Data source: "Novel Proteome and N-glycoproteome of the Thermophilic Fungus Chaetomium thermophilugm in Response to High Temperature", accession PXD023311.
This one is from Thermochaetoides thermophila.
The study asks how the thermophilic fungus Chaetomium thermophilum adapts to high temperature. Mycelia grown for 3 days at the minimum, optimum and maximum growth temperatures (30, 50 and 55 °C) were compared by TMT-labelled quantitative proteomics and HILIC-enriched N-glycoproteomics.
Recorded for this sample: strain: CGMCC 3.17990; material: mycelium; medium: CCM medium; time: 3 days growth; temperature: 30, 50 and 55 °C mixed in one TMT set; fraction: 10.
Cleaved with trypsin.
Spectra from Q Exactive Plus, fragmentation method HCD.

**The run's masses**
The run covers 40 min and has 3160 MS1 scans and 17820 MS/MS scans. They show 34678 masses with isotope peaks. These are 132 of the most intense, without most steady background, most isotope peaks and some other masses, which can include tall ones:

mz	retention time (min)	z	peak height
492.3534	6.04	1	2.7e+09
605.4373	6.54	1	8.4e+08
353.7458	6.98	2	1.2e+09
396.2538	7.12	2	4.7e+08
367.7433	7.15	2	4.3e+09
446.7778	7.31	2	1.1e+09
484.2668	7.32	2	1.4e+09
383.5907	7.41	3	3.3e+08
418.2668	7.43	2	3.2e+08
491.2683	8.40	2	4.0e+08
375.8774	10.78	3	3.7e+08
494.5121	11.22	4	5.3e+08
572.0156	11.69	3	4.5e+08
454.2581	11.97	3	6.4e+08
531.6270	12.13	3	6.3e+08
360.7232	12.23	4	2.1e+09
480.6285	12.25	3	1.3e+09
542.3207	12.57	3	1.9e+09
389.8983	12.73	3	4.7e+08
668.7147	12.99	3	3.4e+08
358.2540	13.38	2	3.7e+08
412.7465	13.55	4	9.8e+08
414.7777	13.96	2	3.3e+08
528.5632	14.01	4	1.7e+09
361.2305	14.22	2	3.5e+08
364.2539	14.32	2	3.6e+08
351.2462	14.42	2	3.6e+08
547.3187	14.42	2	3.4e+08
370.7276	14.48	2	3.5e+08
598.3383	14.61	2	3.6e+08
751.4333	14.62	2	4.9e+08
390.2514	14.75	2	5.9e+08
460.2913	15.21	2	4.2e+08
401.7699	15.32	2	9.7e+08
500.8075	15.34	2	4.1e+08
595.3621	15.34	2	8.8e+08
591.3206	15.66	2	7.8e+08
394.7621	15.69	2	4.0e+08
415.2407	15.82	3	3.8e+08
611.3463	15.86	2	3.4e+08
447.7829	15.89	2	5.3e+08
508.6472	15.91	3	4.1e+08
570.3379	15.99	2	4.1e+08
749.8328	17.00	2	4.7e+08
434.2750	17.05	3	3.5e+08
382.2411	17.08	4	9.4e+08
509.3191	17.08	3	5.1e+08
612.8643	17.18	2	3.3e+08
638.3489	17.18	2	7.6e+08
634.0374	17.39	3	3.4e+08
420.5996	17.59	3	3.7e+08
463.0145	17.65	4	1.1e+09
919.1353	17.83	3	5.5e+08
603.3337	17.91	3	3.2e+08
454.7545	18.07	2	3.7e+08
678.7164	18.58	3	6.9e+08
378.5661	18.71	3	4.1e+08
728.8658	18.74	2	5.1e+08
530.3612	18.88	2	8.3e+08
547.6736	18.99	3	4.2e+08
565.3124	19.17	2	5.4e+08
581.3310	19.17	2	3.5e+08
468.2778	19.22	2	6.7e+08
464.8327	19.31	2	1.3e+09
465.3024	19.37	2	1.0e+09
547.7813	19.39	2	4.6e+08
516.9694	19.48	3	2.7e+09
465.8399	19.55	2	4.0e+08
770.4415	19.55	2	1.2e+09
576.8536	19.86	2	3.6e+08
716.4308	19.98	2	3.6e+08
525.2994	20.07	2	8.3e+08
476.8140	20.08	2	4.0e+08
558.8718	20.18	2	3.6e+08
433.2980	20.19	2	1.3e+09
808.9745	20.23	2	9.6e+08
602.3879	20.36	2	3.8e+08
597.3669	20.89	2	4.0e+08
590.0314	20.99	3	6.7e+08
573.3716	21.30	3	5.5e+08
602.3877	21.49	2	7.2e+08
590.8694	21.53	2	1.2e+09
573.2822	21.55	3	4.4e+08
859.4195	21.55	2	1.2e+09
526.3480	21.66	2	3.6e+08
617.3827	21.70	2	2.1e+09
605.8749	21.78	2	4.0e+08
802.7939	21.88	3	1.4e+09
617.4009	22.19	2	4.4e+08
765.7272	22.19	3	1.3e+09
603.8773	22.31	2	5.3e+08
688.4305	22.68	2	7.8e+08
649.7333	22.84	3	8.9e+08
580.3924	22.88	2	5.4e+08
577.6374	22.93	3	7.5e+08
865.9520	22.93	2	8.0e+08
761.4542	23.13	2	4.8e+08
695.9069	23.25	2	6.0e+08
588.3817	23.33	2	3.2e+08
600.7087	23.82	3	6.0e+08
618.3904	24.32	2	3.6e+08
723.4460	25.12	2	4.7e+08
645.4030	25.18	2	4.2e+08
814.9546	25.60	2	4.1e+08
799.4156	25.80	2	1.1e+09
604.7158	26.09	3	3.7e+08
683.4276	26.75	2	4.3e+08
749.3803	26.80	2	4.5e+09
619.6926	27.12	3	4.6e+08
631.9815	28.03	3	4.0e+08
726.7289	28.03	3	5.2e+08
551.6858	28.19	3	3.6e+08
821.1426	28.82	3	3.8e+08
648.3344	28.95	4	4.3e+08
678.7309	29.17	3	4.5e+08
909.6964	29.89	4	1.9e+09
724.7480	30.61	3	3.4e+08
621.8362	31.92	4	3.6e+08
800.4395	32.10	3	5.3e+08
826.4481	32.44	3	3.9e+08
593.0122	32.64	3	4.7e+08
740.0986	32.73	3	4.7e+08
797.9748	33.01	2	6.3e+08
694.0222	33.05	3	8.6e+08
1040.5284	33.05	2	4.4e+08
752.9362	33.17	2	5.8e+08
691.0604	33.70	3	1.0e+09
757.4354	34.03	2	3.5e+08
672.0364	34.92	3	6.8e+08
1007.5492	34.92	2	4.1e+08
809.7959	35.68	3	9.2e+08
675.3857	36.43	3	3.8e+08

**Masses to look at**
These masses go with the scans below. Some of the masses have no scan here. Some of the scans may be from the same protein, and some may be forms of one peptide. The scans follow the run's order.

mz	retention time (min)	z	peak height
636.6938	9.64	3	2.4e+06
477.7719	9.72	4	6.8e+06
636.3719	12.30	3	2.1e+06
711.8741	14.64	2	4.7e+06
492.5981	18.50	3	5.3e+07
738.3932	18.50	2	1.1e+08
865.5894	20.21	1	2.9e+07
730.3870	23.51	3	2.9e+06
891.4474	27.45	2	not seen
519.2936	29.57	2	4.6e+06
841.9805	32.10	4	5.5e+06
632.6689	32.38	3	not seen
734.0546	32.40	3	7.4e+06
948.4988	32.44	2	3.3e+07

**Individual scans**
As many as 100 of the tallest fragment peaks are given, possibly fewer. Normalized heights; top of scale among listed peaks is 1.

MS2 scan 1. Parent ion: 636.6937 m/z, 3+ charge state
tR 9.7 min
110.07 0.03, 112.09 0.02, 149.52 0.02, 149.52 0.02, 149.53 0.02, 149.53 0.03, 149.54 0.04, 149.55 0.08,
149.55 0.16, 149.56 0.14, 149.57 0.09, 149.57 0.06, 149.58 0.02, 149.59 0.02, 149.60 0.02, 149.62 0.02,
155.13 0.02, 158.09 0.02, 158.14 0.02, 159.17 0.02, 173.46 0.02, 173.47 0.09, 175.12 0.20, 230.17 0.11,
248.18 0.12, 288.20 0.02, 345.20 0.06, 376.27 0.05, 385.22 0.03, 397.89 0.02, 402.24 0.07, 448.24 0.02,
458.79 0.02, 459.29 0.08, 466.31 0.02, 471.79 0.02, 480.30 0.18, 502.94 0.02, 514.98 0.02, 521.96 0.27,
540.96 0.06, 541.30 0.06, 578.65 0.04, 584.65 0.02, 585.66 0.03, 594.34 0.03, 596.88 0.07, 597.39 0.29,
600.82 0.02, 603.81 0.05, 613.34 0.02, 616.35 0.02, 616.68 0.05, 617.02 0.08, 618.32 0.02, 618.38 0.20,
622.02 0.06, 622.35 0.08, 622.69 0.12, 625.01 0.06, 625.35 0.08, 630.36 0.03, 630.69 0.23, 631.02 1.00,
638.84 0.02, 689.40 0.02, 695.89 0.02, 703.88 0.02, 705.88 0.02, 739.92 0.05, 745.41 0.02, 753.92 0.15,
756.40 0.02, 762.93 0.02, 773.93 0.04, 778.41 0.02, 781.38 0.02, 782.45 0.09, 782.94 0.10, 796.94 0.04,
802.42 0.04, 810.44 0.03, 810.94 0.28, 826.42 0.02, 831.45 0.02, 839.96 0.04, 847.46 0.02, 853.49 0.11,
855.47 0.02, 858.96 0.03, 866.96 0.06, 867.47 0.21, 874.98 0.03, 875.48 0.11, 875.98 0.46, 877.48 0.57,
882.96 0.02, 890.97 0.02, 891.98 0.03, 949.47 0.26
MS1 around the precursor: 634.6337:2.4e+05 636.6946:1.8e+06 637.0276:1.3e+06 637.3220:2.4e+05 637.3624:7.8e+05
Best candidate: (tmt)-DK(tmt)TRPAYSENIR, confident
Protein: Pentafunctional AROM polypeptide (CTHT_0008860, G0S061, Chaetomium thermophilum)
Annotation: immonium R-NH3 112.09, y1-NH3 158.09, y1 175.12, whole tag 230.17, y2 288.20, b1 345.20, y3-NH3 385.22, y3 402.24, b4-NH3^2+ 471.79, b4^2+ 480.30, y11^3+ 521.96, y10^2+ 603.81, y5 618.32, prec-H2O^3+ 630.69, prec-NH3^3+ 631.02, b8^2+ 689.40, b9-NH3^2+ 745.41, b9^2+ 753.92, y11-NH3^2+ 773.93, y6 781.38, y11^2+ 782.45, y11^2+ 13C 782.94, b10-NH3^2+ 802.42, b10^2+ 810.94, y8 949.47

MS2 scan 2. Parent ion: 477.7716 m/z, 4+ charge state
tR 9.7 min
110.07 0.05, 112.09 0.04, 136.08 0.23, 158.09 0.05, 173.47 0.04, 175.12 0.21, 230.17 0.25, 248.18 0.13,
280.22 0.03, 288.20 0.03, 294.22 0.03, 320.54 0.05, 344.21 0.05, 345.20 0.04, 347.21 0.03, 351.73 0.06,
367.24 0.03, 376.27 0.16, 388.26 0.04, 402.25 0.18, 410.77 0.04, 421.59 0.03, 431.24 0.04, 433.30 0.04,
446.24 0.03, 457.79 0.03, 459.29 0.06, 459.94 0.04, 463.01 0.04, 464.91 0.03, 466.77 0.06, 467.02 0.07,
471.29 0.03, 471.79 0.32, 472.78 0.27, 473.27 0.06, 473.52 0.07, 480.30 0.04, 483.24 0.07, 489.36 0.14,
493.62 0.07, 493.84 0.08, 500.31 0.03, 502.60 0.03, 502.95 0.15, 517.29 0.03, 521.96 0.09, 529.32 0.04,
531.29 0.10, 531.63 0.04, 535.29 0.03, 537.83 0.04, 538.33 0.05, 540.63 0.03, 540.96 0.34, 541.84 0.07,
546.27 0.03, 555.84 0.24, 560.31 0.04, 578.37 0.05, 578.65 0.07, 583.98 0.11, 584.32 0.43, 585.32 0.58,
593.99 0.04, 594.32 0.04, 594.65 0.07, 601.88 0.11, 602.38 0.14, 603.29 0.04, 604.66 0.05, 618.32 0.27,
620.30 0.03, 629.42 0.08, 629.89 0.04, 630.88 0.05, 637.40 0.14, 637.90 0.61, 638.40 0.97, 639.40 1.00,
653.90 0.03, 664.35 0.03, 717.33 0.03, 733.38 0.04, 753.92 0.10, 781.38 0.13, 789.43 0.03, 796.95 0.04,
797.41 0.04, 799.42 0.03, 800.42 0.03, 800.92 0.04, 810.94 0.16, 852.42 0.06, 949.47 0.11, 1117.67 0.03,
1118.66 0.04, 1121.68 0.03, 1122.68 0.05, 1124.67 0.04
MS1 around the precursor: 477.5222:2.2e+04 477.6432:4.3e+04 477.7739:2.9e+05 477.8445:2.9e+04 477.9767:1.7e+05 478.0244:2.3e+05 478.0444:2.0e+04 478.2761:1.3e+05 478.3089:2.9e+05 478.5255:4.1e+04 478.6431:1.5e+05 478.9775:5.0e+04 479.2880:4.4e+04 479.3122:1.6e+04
Same neutral mass as scan 1, at another charge and at about the same time. The peaks in common include that scan's b10^2+, y1, y2, y3, y5, y6, y8 and y11^3+.
Best candidate: (tmt)-DK(tmt)TRPAYSENIR, confident
Protein: Pentafunctional AROM polypeptide (CTHT_0008860, G0S061, Chaetomium thermophilum)
Annotation: immonium R-NH3 112.09, immonium Y 136.08, y1-NH3 158.09, y1 175.12, whole tag 230.17, y2 288.20, b4^3+ 320.54, b1 345.20, b2^2+ 351.73, y3 402.25, b8^3+ 459.94, b4-NH3^2+ 471.79, prec-H2O^4+ 473.27, prec-NH3^4+ 473.52, b4^2+ 480.30, b9^3+ 502.95, y11^3+ 521.96, y4 531.29, b10^3+ 540.96, b6-NH3^2+ 555.84, y5 618.32, b9^2+ 753.92, y6 781.38, b10^2+ 810.94, y7 852.42, y8 949.47

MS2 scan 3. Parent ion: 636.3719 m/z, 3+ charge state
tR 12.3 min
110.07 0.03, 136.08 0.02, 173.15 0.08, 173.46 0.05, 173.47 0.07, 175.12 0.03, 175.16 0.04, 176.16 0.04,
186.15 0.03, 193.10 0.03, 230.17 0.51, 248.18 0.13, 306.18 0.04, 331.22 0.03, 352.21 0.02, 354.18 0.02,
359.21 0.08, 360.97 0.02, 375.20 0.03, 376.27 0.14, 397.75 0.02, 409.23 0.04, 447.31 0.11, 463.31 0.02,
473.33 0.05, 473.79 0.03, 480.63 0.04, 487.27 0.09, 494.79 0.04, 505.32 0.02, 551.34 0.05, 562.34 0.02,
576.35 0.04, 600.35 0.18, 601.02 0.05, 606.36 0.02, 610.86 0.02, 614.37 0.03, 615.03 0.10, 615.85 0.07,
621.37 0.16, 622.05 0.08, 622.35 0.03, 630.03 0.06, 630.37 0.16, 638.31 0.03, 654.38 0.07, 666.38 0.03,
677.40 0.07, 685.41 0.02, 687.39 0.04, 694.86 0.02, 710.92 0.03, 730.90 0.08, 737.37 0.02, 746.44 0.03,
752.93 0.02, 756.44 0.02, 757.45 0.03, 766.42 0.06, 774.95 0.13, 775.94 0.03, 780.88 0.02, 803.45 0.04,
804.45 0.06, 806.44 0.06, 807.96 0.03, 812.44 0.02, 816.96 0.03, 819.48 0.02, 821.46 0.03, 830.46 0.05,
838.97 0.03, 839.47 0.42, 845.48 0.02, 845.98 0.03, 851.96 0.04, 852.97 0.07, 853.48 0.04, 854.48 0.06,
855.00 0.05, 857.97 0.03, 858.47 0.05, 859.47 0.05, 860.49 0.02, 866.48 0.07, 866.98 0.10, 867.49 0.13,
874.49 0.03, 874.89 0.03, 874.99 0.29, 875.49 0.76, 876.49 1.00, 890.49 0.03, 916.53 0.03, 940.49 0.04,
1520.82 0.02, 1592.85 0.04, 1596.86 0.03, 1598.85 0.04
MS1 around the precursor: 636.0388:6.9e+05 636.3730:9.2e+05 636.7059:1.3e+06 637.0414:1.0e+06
Best candidate: (tmt)-EGAISK(tmt)E(cam)TEAK(tmt), leaning
Protein: ATP synthase subunit alpha (CTHT_0073120, G0SHR7, Chaetomium thermophilum), if the peptide is right
Annotation: whole tag 230.17, a1 331.22, b1 359.21, y1 376.27, y2 447.31, b3 487.27, y3 576.35, b4 600.35, y6^2+ 610.86, b7^2+ 615.85, prec-H2O^3+ 630.37, y7^2+ 654.38, b8^2+ 666.38, y4 677.40, b5 687.39, y8^2+ 710.92, b9^2+ 730.90, y9^2+ 746.44, b10^2+ 766.42, y10^2+ 774.95

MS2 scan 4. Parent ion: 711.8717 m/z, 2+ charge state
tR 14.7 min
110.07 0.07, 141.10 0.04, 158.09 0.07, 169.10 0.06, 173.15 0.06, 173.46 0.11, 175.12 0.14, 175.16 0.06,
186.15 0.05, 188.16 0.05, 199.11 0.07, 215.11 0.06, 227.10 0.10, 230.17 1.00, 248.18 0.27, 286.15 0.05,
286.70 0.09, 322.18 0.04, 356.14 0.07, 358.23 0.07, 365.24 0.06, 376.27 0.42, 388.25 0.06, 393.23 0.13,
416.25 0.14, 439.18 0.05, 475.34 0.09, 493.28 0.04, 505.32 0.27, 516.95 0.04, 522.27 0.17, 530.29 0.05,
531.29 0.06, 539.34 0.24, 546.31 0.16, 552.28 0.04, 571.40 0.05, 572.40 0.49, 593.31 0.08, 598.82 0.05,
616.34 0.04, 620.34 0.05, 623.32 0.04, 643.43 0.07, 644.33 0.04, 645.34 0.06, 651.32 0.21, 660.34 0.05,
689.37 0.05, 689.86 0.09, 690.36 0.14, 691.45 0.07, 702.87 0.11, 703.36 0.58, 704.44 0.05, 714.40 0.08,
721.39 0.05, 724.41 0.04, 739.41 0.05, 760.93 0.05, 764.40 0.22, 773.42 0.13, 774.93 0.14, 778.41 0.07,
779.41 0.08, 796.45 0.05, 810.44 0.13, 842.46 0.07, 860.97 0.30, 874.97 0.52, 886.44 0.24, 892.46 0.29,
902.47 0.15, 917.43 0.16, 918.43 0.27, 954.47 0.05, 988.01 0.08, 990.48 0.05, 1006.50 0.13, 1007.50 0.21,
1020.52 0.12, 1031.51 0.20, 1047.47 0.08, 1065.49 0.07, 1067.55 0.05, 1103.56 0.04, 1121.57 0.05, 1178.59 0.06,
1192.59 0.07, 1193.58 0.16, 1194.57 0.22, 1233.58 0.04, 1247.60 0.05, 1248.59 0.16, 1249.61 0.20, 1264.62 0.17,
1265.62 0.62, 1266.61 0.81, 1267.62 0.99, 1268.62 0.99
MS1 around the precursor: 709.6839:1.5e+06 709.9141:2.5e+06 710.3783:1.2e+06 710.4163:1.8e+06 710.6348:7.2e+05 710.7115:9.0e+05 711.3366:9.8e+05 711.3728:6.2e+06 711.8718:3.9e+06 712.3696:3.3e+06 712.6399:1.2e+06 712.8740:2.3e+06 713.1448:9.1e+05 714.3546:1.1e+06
Best candidate: (tmt)-WNNGTDEK(tmt) with an M+1 precursor, fairly confident
Protein: ATP synthase subunit alpha (CTHT_0073120, G0SHR7, Chaetomium thermophilum)
Annotation: whole tag 230.17, y1 376.27, a1 388.25, b1 416.25, y2 505.32, b2 530.29, b2 13C 531.29, a3 616.34, y3 620.34, b3 644.33, b3 13C 645.34, prec-NH3^2+ 702.87, prec-NH3^2+ 13C 703.36, y4 721.39, y5 778.41, y5 13C 779.41, y6 892.46, b6 917.43, b6 13C 918.43, y7 1006.50, y7 13C 1007.50

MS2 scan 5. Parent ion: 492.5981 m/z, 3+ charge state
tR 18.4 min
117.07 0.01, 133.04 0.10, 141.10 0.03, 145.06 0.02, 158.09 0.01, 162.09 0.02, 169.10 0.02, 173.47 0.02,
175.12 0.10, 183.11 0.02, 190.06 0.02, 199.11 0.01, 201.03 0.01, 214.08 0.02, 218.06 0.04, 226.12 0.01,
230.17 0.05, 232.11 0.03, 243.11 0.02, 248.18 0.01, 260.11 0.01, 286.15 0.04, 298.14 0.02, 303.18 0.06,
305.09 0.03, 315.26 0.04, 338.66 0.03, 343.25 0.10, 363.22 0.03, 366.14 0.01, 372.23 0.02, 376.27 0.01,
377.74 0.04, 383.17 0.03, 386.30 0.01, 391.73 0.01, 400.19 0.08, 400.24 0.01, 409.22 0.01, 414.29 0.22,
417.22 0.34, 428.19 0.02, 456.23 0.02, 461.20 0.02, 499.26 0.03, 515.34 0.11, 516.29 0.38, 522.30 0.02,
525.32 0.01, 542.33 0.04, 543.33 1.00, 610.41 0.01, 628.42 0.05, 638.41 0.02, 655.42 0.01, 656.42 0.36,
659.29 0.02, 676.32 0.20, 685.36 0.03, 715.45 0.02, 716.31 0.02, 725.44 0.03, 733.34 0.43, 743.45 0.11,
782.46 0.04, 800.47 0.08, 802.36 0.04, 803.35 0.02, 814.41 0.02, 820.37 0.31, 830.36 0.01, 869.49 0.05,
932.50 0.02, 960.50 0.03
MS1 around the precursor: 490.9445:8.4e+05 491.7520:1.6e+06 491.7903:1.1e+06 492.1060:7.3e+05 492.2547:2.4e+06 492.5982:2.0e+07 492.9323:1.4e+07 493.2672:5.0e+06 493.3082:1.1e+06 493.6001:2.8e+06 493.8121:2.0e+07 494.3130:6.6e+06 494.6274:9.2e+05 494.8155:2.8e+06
Best candidate: (tmt)-IAELSGC(cam)VNQR, confident
Protein: Aminopeptidase-like protein (CTHT_0065300, G0SG74, Chaetomium thermophilum)
Annotation: int(SG-CO) 117.07, immonium C(cam) 133.04, int(SG) 145.06, y1-NH3 158.09, y1 175.12, int(GC(cam)-CO) 190.06, int(GC(cam)) 218.06, whole tag 230.17, int(C(cam)V-CO) 232.11, int(NQ) 243.11, int(C(cam)V) 260.11, y2-NH3 286.15, y2 303.18, int(SGC(cam)) 305.09, a1 315.26, y5^2+ 338.66, b1 343.25, a2 386.30, y3-NH3 400.19, b2 414.29, y3 417.22, y4-NH3 499.26, a3 515.34, y4 516.29, b3-H2O 525.32, b3 543.33, a4 628.42, b4-H2O 638.41, b4 656.42, y5-NH3 659.29, y5 676.32, a5 715.45, y6-NH3 716.31, b5-H2O 725.44, y6 733.34, b5 743.45, b6-H2O 782.46, b6 800.47, y7-H2O 802.36, y7-NH3 803.35, y7 820.37, a7 932.50, b7 960.50

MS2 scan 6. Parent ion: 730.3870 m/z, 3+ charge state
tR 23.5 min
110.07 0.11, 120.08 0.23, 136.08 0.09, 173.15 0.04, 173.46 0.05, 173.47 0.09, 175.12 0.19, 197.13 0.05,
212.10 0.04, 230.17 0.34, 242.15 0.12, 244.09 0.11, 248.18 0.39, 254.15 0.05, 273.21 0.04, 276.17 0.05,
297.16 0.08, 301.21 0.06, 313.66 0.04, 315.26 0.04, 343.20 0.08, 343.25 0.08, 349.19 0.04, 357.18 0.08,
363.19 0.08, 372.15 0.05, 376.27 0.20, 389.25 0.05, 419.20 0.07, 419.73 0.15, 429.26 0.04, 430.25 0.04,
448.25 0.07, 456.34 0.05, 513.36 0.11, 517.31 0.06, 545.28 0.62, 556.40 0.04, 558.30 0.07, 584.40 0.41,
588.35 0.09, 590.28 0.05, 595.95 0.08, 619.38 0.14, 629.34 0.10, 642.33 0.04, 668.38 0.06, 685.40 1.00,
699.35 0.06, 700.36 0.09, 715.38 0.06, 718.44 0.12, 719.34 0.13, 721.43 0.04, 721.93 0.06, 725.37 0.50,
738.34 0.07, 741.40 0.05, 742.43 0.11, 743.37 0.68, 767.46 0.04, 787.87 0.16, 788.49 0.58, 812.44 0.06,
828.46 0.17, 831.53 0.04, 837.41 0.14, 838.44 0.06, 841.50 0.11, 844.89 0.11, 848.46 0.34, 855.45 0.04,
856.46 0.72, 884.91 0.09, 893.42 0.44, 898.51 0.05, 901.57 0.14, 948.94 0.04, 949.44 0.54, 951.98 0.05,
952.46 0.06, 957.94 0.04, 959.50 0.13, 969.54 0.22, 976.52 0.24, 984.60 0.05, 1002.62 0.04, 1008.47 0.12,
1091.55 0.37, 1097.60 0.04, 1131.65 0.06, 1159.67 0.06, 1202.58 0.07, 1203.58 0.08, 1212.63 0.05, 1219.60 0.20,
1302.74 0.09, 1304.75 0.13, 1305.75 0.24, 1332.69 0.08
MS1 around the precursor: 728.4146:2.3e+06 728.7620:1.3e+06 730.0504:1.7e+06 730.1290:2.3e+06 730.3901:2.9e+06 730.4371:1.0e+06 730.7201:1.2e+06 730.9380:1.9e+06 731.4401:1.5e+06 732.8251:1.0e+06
Best candidate: (tmt)-EADPTILQDQYPAQLTR with an M+1 precursor, confident
Protein: DNA replication licensing factor MCM7 (MCM7, G0SCH4, Chaetomium thermophilum)
Annotation: immonium Y 136.08, y1 175.12, whole tag 230.17, int(LQ) 242.15, int(QD) 244.09, y2 276.17, int(PAQ) 297.16, y6^2+ 343.20, int(LQD) 357.18, int(QDQ) 372.15, y3 389.25, b2 430.25, y4 517.31, b3 545.28, y5 588.35, b4 642.33, y6-NH3 668.38, y6 685.40, b5-H2O 725.37, b5 743.37, a6 828.46, b6-H2O 838.44, y7 848.46, b6 856.46, y8-NH3 959.50, b7 969.54, y8 976.52, y9 1091.55, b8 1097.60, y10-NH3 1202.58, y10-NH3 13C 1203.58, b9 1212.63, y10 1219.60, y11 1332.69

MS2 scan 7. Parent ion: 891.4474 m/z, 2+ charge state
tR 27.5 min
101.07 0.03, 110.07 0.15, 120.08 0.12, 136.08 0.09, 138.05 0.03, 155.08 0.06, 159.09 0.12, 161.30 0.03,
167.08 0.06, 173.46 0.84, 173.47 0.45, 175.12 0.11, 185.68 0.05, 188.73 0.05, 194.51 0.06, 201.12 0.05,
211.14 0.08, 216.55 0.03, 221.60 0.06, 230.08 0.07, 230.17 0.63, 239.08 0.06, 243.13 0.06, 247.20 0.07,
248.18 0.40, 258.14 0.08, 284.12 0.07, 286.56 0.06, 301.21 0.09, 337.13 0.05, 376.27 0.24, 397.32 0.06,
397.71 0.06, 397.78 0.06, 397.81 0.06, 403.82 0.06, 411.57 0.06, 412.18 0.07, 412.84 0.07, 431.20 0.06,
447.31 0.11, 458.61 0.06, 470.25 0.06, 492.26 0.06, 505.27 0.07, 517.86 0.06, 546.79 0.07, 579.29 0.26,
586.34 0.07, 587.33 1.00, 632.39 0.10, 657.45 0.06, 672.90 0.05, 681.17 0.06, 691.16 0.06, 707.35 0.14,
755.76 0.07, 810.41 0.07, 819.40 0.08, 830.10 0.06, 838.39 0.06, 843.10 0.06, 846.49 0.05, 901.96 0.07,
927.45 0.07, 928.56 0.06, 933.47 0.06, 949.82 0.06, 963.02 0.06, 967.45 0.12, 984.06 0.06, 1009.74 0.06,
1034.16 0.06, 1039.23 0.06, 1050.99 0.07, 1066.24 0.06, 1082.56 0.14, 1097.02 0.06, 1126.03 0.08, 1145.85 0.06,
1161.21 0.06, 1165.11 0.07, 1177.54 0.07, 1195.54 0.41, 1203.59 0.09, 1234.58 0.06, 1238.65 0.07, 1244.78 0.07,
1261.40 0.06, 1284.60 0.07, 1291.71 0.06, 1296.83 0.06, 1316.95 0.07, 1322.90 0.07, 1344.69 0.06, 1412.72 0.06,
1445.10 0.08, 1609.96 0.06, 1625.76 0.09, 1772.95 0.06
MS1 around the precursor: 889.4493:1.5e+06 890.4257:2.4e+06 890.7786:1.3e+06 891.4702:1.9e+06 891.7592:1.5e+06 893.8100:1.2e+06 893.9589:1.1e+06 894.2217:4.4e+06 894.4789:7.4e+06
Best candidate: (tmt)-AYDQMEIDPLMAR, tentative
Protein: DNA replication licensing factor MCM7 (MCM7, G0SCH4, Chaetomium thermophilum), if the peptide is right
Annotation: immonium Q 101.07, immonium Y 136.08, y1 175.12, whole tag 230.17, b1 301.21, b3 579.29, y5 587.33, b4 707.35, b5 838.39, y8-NH3 927.45, b6 967.45, b8-H2O 1177.54, b8 1195.54, y10 1203.59

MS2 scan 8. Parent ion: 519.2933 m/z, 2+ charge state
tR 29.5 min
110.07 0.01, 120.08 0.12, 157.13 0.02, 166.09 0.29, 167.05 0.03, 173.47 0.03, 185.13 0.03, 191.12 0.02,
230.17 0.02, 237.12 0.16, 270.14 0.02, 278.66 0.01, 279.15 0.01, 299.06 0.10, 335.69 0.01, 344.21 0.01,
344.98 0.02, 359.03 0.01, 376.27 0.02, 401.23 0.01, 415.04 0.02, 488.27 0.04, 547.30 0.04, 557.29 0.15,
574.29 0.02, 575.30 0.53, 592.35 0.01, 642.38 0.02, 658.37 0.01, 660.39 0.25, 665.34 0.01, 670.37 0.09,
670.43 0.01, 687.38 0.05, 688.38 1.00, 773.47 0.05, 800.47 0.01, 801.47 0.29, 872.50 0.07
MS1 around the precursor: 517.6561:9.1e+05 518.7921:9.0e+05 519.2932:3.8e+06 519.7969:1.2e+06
Best candidate: (tmt)-NGSSIIAF, confident
Protein: Aminopeptidase-like protein (CTHT_0065300, G0SG74, Chaetomium thermophilum)
Annotation: immonium F 120.08, int(IA-CO) 157.13, y1 166.09, int(IA) 185.13, whole tag 230.17, y2 237.12, b1 344.21, b2 401.23, b3 488.27, a4 547.30, b4-H2O 557.29, b4 575.30, a5 660.39, b5-H2O 670.37, b5 688.38, a6 773.47, b6 801.47, b7 872.50

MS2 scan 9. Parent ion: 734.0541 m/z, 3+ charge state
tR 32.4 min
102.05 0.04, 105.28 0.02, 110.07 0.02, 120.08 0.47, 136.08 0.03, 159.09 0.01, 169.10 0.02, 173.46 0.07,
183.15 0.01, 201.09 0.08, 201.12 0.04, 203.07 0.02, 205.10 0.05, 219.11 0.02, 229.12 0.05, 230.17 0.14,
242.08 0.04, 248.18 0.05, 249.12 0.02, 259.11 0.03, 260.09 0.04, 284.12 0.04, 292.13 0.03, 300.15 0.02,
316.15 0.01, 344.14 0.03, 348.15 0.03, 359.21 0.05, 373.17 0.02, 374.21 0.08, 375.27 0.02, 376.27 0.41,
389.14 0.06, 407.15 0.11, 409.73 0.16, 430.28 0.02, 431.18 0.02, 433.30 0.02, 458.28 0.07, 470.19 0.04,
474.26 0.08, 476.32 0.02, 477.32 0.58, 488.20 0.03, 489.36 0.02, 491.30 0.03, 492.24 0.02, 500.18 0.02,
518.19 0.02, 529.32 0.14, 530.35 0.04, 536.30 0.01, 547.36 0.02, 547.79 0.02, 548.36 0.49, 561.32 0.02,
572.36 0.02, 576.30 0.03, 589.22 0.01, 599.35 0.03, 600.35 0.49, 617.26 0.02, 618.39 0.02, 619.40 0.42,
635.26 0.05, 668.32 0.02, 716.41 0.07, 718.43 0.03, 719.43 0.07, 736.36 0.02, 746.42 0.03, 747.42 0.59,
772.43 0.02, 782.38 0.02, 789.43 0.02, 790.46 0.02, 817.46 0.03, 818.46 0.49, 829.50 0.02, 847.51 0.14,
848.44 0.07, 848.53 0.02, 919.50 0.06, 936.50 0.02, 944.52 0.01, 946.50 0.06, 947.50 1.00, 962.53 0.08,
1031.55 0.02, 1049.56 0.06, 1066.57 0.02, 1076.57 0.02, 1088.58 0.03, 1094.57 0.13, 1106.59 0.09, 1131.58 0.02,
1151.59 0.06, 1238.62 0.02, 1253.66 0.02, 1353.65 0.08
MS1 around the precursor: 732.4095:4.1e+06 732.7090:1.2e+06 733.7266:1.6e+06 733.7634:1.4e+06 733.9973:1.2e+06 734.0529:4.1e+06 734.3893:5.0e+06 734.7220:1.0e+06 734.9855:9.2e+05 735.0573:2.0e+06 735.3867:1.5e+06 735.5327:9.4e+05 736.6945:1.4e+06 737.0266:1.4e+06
Best candidate: (tmt)-EVAAFAQ(deam)FGSDLDAATK(tmt), confident
Protein: ATP synthase subunit alpha (CTHT_0073120, G0SHR7, Chaetomium thermophilum)
Annotation: immonium E 102.05, immonium F 120.08, int(AQ(deam)) 201.09, int(DL-CO) 201.12, int(SD) 203.07, int(FG) 205.10, int(AF) 219.11, int(DL) 229.12, whole tag 230.17, int(GSD-H2O) 242.08, int(GSD) 260.09, int(FGS) 292.13, int(LDA) 300.15, int(SDL) 316.15, int(DLD) 344.14, int(FAQ(deam)) 348.15, b1 359.21, int(GSDL) 373.17, y1 376.27, int(FGSD) 407.15, a2 430.28, int(SDLD) 431.18, b2 458.28, y2 477.32, b3 529.32, y3 548.36, a4 572.36, b4 600.35, y4 619.40, y5-H2O 716.41, a5 719.43, b5 747.42, a6 790.46, b6 818.46, y6-H2O 829.50, y6 847.51, a7 919.50, y7-H2O 944.52, b7 947.50, y7 962.53, y8-H2O 1031.55, y8 1049.56, a8 1066.57, y9-H2O 1088.58, b8 1094.57, y9 1106.59, b9 1151.59, b10 1238.62, y10 1253.66, b11 1353.65

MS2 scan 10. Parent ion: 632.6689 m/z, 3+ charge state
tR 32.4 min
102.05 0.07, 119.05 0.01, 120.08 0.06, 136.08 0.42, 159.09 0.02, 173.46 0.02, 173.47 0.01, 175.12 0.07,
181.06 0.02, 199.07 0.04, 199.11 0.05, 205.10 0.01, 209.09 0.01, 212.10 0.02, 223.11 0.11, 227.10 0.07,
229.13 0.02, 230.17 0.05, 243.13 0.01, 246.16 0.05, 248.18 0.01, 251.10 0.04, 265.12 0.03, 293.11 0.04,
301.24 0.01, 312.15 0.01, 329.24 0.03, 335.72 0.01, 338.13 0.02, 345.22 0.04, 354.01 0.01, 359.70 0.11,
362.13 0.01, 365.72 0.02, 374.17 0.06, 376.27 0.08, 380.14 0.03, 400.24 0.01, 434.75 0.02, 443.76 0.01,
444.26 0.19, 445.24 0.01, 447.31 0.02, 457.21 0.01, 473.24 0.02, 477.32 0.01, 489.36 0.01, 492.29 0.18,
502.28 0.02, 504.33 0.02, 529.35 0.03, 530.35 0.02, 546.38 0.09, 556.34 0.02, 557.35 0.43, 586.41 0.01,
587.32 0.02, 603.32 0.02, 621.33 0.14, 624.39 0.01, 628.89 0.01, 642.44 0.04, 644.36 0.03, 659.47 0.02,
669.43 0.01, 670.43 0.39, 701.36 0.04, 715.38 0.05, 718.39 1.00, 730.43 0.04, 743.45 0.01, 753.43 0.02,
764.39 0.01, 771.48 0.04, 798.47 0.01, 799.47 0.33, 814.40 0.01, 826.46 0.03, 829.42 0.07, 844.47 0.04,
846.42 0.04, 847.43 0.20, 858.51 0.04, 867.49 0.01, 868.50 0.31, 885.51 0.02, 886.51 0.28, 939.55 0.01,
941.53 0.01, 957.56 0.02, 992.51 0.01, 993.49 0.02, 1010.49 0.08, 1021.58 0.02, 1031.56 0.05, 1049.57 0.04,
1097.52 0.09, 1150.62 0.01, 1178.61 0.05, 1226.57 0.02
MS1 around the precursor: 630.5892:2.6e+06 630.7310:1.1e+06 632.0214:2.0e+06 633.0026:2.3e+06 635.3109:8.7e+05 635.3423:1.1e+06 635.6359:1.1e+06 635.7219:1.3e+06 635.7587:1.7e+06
Best candidate: (tmt)-VDLLESYEPEFVAR, confident
Protein: Pentafunctional AROM polypeptide (CTHT_0008860, G0S061, Chaetomium thermophilum)
Annotation: immonium E 102.05, immonium F 120.08, immonium Y 136.08, y1 175.12, int(EP-CO) 199.11, int(EP-H2O) 209.09, int(SY-CO) 223.11, int(EP) 227.10, y2-NH3 229.13, whole tag 230.17, int(LE) 243.13, y2 246.16, int(SY) 251.10, int(YE-CO) 265.12, int(YE) 293.11, a1 301.24, b1 329.24, y3 345.22, y6^2+ 359.70, int(ESY-H2O) 362.13, int(PEF) 374.17, int(ESY) 380.14, b2 444.26, int(PEFV) 473.24, y4 492.29, a3 529.35, b3 557.35, y5-H2O 603.32, y5 621.33, a4 642.44, b4 670.43, y6-NH3 701.36, y6 718.39, a5 771.48, b5 799.47, y7-H2O 829.42, y7 847.43, a6 858.51, b6-H2O 868.50, b6 886.51, y8 1010.49, a7 1021.58, b7-H2O 1031.56, b7 1049.57, y9 1097.52, a8 1150.62, b8 1178.61, y10 1226.57
Likely co-fragmented peptide: (tmt)-EIDQMFNQIGIK(tmt)/3 at m/z 632.02, with y1 376.27, y2 489.36, y3 546.38, b3 587.32, y4 659.47, b4 715.38, b5 846.42, b6 993.49

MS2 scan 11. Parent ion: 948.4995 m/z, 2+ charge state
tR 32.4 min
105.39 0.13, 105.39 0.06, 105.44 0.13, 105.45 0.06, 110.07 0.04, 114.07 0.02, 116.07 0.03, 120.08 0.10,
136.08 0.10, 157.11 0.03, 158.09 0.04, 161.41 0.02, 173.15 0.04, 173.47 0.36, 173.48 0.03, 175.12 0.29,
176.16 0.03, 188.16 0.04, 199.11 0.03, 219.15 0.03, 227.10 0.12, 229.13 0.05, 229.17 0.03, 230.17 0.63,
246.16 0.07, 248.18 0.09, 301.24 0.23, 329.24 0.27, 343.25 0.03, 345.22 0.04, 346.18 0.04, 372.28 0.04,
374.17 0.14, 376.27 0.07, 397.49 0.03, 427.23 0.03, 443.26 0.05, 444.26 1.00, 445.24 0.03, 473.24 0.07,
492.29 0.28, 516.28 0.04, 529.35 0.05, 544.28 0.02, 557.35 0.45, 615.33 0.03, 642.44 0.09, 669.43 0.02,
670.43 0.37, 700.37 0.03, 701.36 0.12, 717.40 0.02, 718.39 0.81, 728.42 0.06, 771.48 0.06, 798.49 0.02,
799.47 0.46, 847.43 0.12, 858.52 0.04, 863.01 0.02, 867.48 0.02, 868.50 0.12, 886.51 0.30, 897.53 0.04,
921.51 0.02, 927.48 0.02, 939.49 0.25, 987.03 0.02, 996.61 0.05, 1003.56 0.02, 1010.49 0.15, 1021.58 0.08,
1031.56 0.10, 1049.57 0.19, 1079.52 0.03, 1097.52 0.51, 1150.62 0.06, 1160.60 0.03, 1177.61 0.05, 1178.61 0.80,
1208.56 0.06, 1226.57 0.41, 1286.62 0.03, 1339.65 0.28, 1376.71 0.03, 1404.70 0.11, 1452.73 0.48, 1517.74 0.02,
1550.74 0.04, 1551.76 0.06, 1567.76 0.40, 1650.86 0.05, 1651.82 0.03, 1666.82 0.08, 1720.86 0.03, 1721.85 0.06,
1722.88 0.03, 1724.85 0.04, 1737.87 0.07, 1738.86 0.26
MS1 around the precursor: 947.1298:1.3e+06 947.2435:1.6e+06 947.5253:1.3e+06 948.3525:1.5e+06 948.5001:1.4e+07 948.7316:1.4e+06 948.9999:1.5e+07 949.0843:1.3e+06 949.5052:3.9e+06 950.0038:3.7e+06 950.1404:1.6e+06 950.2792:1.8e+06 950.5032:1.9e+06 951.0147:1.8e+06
Same neutral mass as scan 10, in a different charge state and at about the same time. Shared peaks include that scan's y2, y3, y4, y6, y7, y8, y9 and y10.
Best candidate: (tmt)-VDLLESYEPEFVAR, confident
Protein: Pentafunctional AROM polypeptide (CTHT_0008860, G0S061, Chaetomium thermophilum)
Annotation: immonium F 120.08, immonium Y 136.08, y1-H2O 157.11, y1-NH3 158.09, y1 175.12, int(EP-CO) 199.11, int(EP) 227.10, y2-NH3 229.13, whole tag 230.17, y2 246.16, a1 301.24, b1 329.24, y3 345.22, int(PEF) 374.17, b2 444.26, int(PEFV) 473.24, y4 492.29, a3 529.35, int(PEFVA) 544.28, b3 557.35, a4 642.44, b4 670.43, y6-H2O 700.37, y6-NH3 701.36, y6 718.39, a5 771.48, b5 799.47, y7 847.43, a6 858.52, b6-H2O 868.50, b6 886.51, prec-H2O^2+ 939.49, y8 1010.49, a7 1021.58, b7-H2O 1031.56, b7 1049.57, y9-H2O 1079.52, y9 1097.52, a8 1150.62, b8-H2O 1160.60, b8 1178.61, y10-H2O 1208.56, y10 1226.57, y11 1339.65, a10 1376.71, b10 1404.70, y12 1452.73, y13-NH3 1550.74, b11 1551.76, y13 1567.76, b12 1650.86

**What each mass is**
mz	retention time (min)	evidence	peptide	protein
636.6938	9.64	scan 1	(tmt)-DK(tmt)TRPAYSENIR	Pentafunctional AROM polypeptide (G0S061)
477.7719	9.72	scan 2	(tmt)-DK(tmt)TRPAYSENIR	Pentafunctional AROM polypeptide (G0S061)
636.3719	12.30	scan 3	(tmt)-EGAISK(tmt)E(cam)TEAK(tmt) (uncertain)	ATP synthase subunit alpha (G0SHR7), if the peptide is right
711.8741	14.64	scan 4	(tmt)-WNNGTDEK(tmt) with an M+1 precursor	ATP synthase subunit alpha (G0SHR7)
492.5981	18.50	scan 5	(tmt)-IAELSGC(cam)VNQR	Aminopeptidase-like protein (G0SG74)
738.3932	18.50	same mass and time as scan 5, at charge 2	(tmt)-IAELSGC(cam)VNQR	Aminopeptidase-like protein (G0SG74)
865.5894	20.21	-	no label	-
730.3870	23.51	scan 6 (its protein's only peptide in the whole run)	(tmt)-EADPTILQDQYPAQLTR with an M+1 precursor	MCM7 (rests on one peptide)
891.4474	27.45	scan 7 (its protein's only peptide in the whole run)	(tmt)-AYDQMEIDPLMAR (only a guess)	MCM7, if the peptide is right (rests on one peptide)
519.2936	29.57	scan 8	(tmt)-NGSSIIAF	Aminopeptidase-like protein (G0SG74)
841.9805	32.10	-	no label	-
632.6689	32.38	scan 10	(tmt)-VDLLESYEPEFVAR	Pentafunctional AROM polypeptide (G0S061)
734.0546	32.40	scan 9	(tmt)-EVAAFAQ(deam)FGSDLDAATK(tmt)	ATP synthase subunit alpha (G0SHR7)
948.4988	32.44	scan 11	(tmt)-VDLLESYEPEFVAR	Pentafunctional AROM polypeptide (G0S061)

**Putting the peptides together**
- Scans 1, 2, 10 and 11: 2 peptides of Pentafunctional AROM polypeptide (CTHT_0008860, G0S061, Chaetomium thermophilum). These scans cover residues 988-999 and 1089-1102 of its 1581 residues.
- Scans 4 and 9: 2 peptides of ATP synthase subunit alpha (CTHT_0073120, G0SHR7, Chaetomium thermophilum). These scans cover residues 230-237 and 440-456 of its 552 residues. Scan 3 may belong here too.
- Scans 5 and 8: 2 peptides of Aminopeptidase-like protein (CTHT_0065300, G0SG74, Chaetomium thermophilum). These scans cover residues 108-115 and 439-449 of its 519 residues.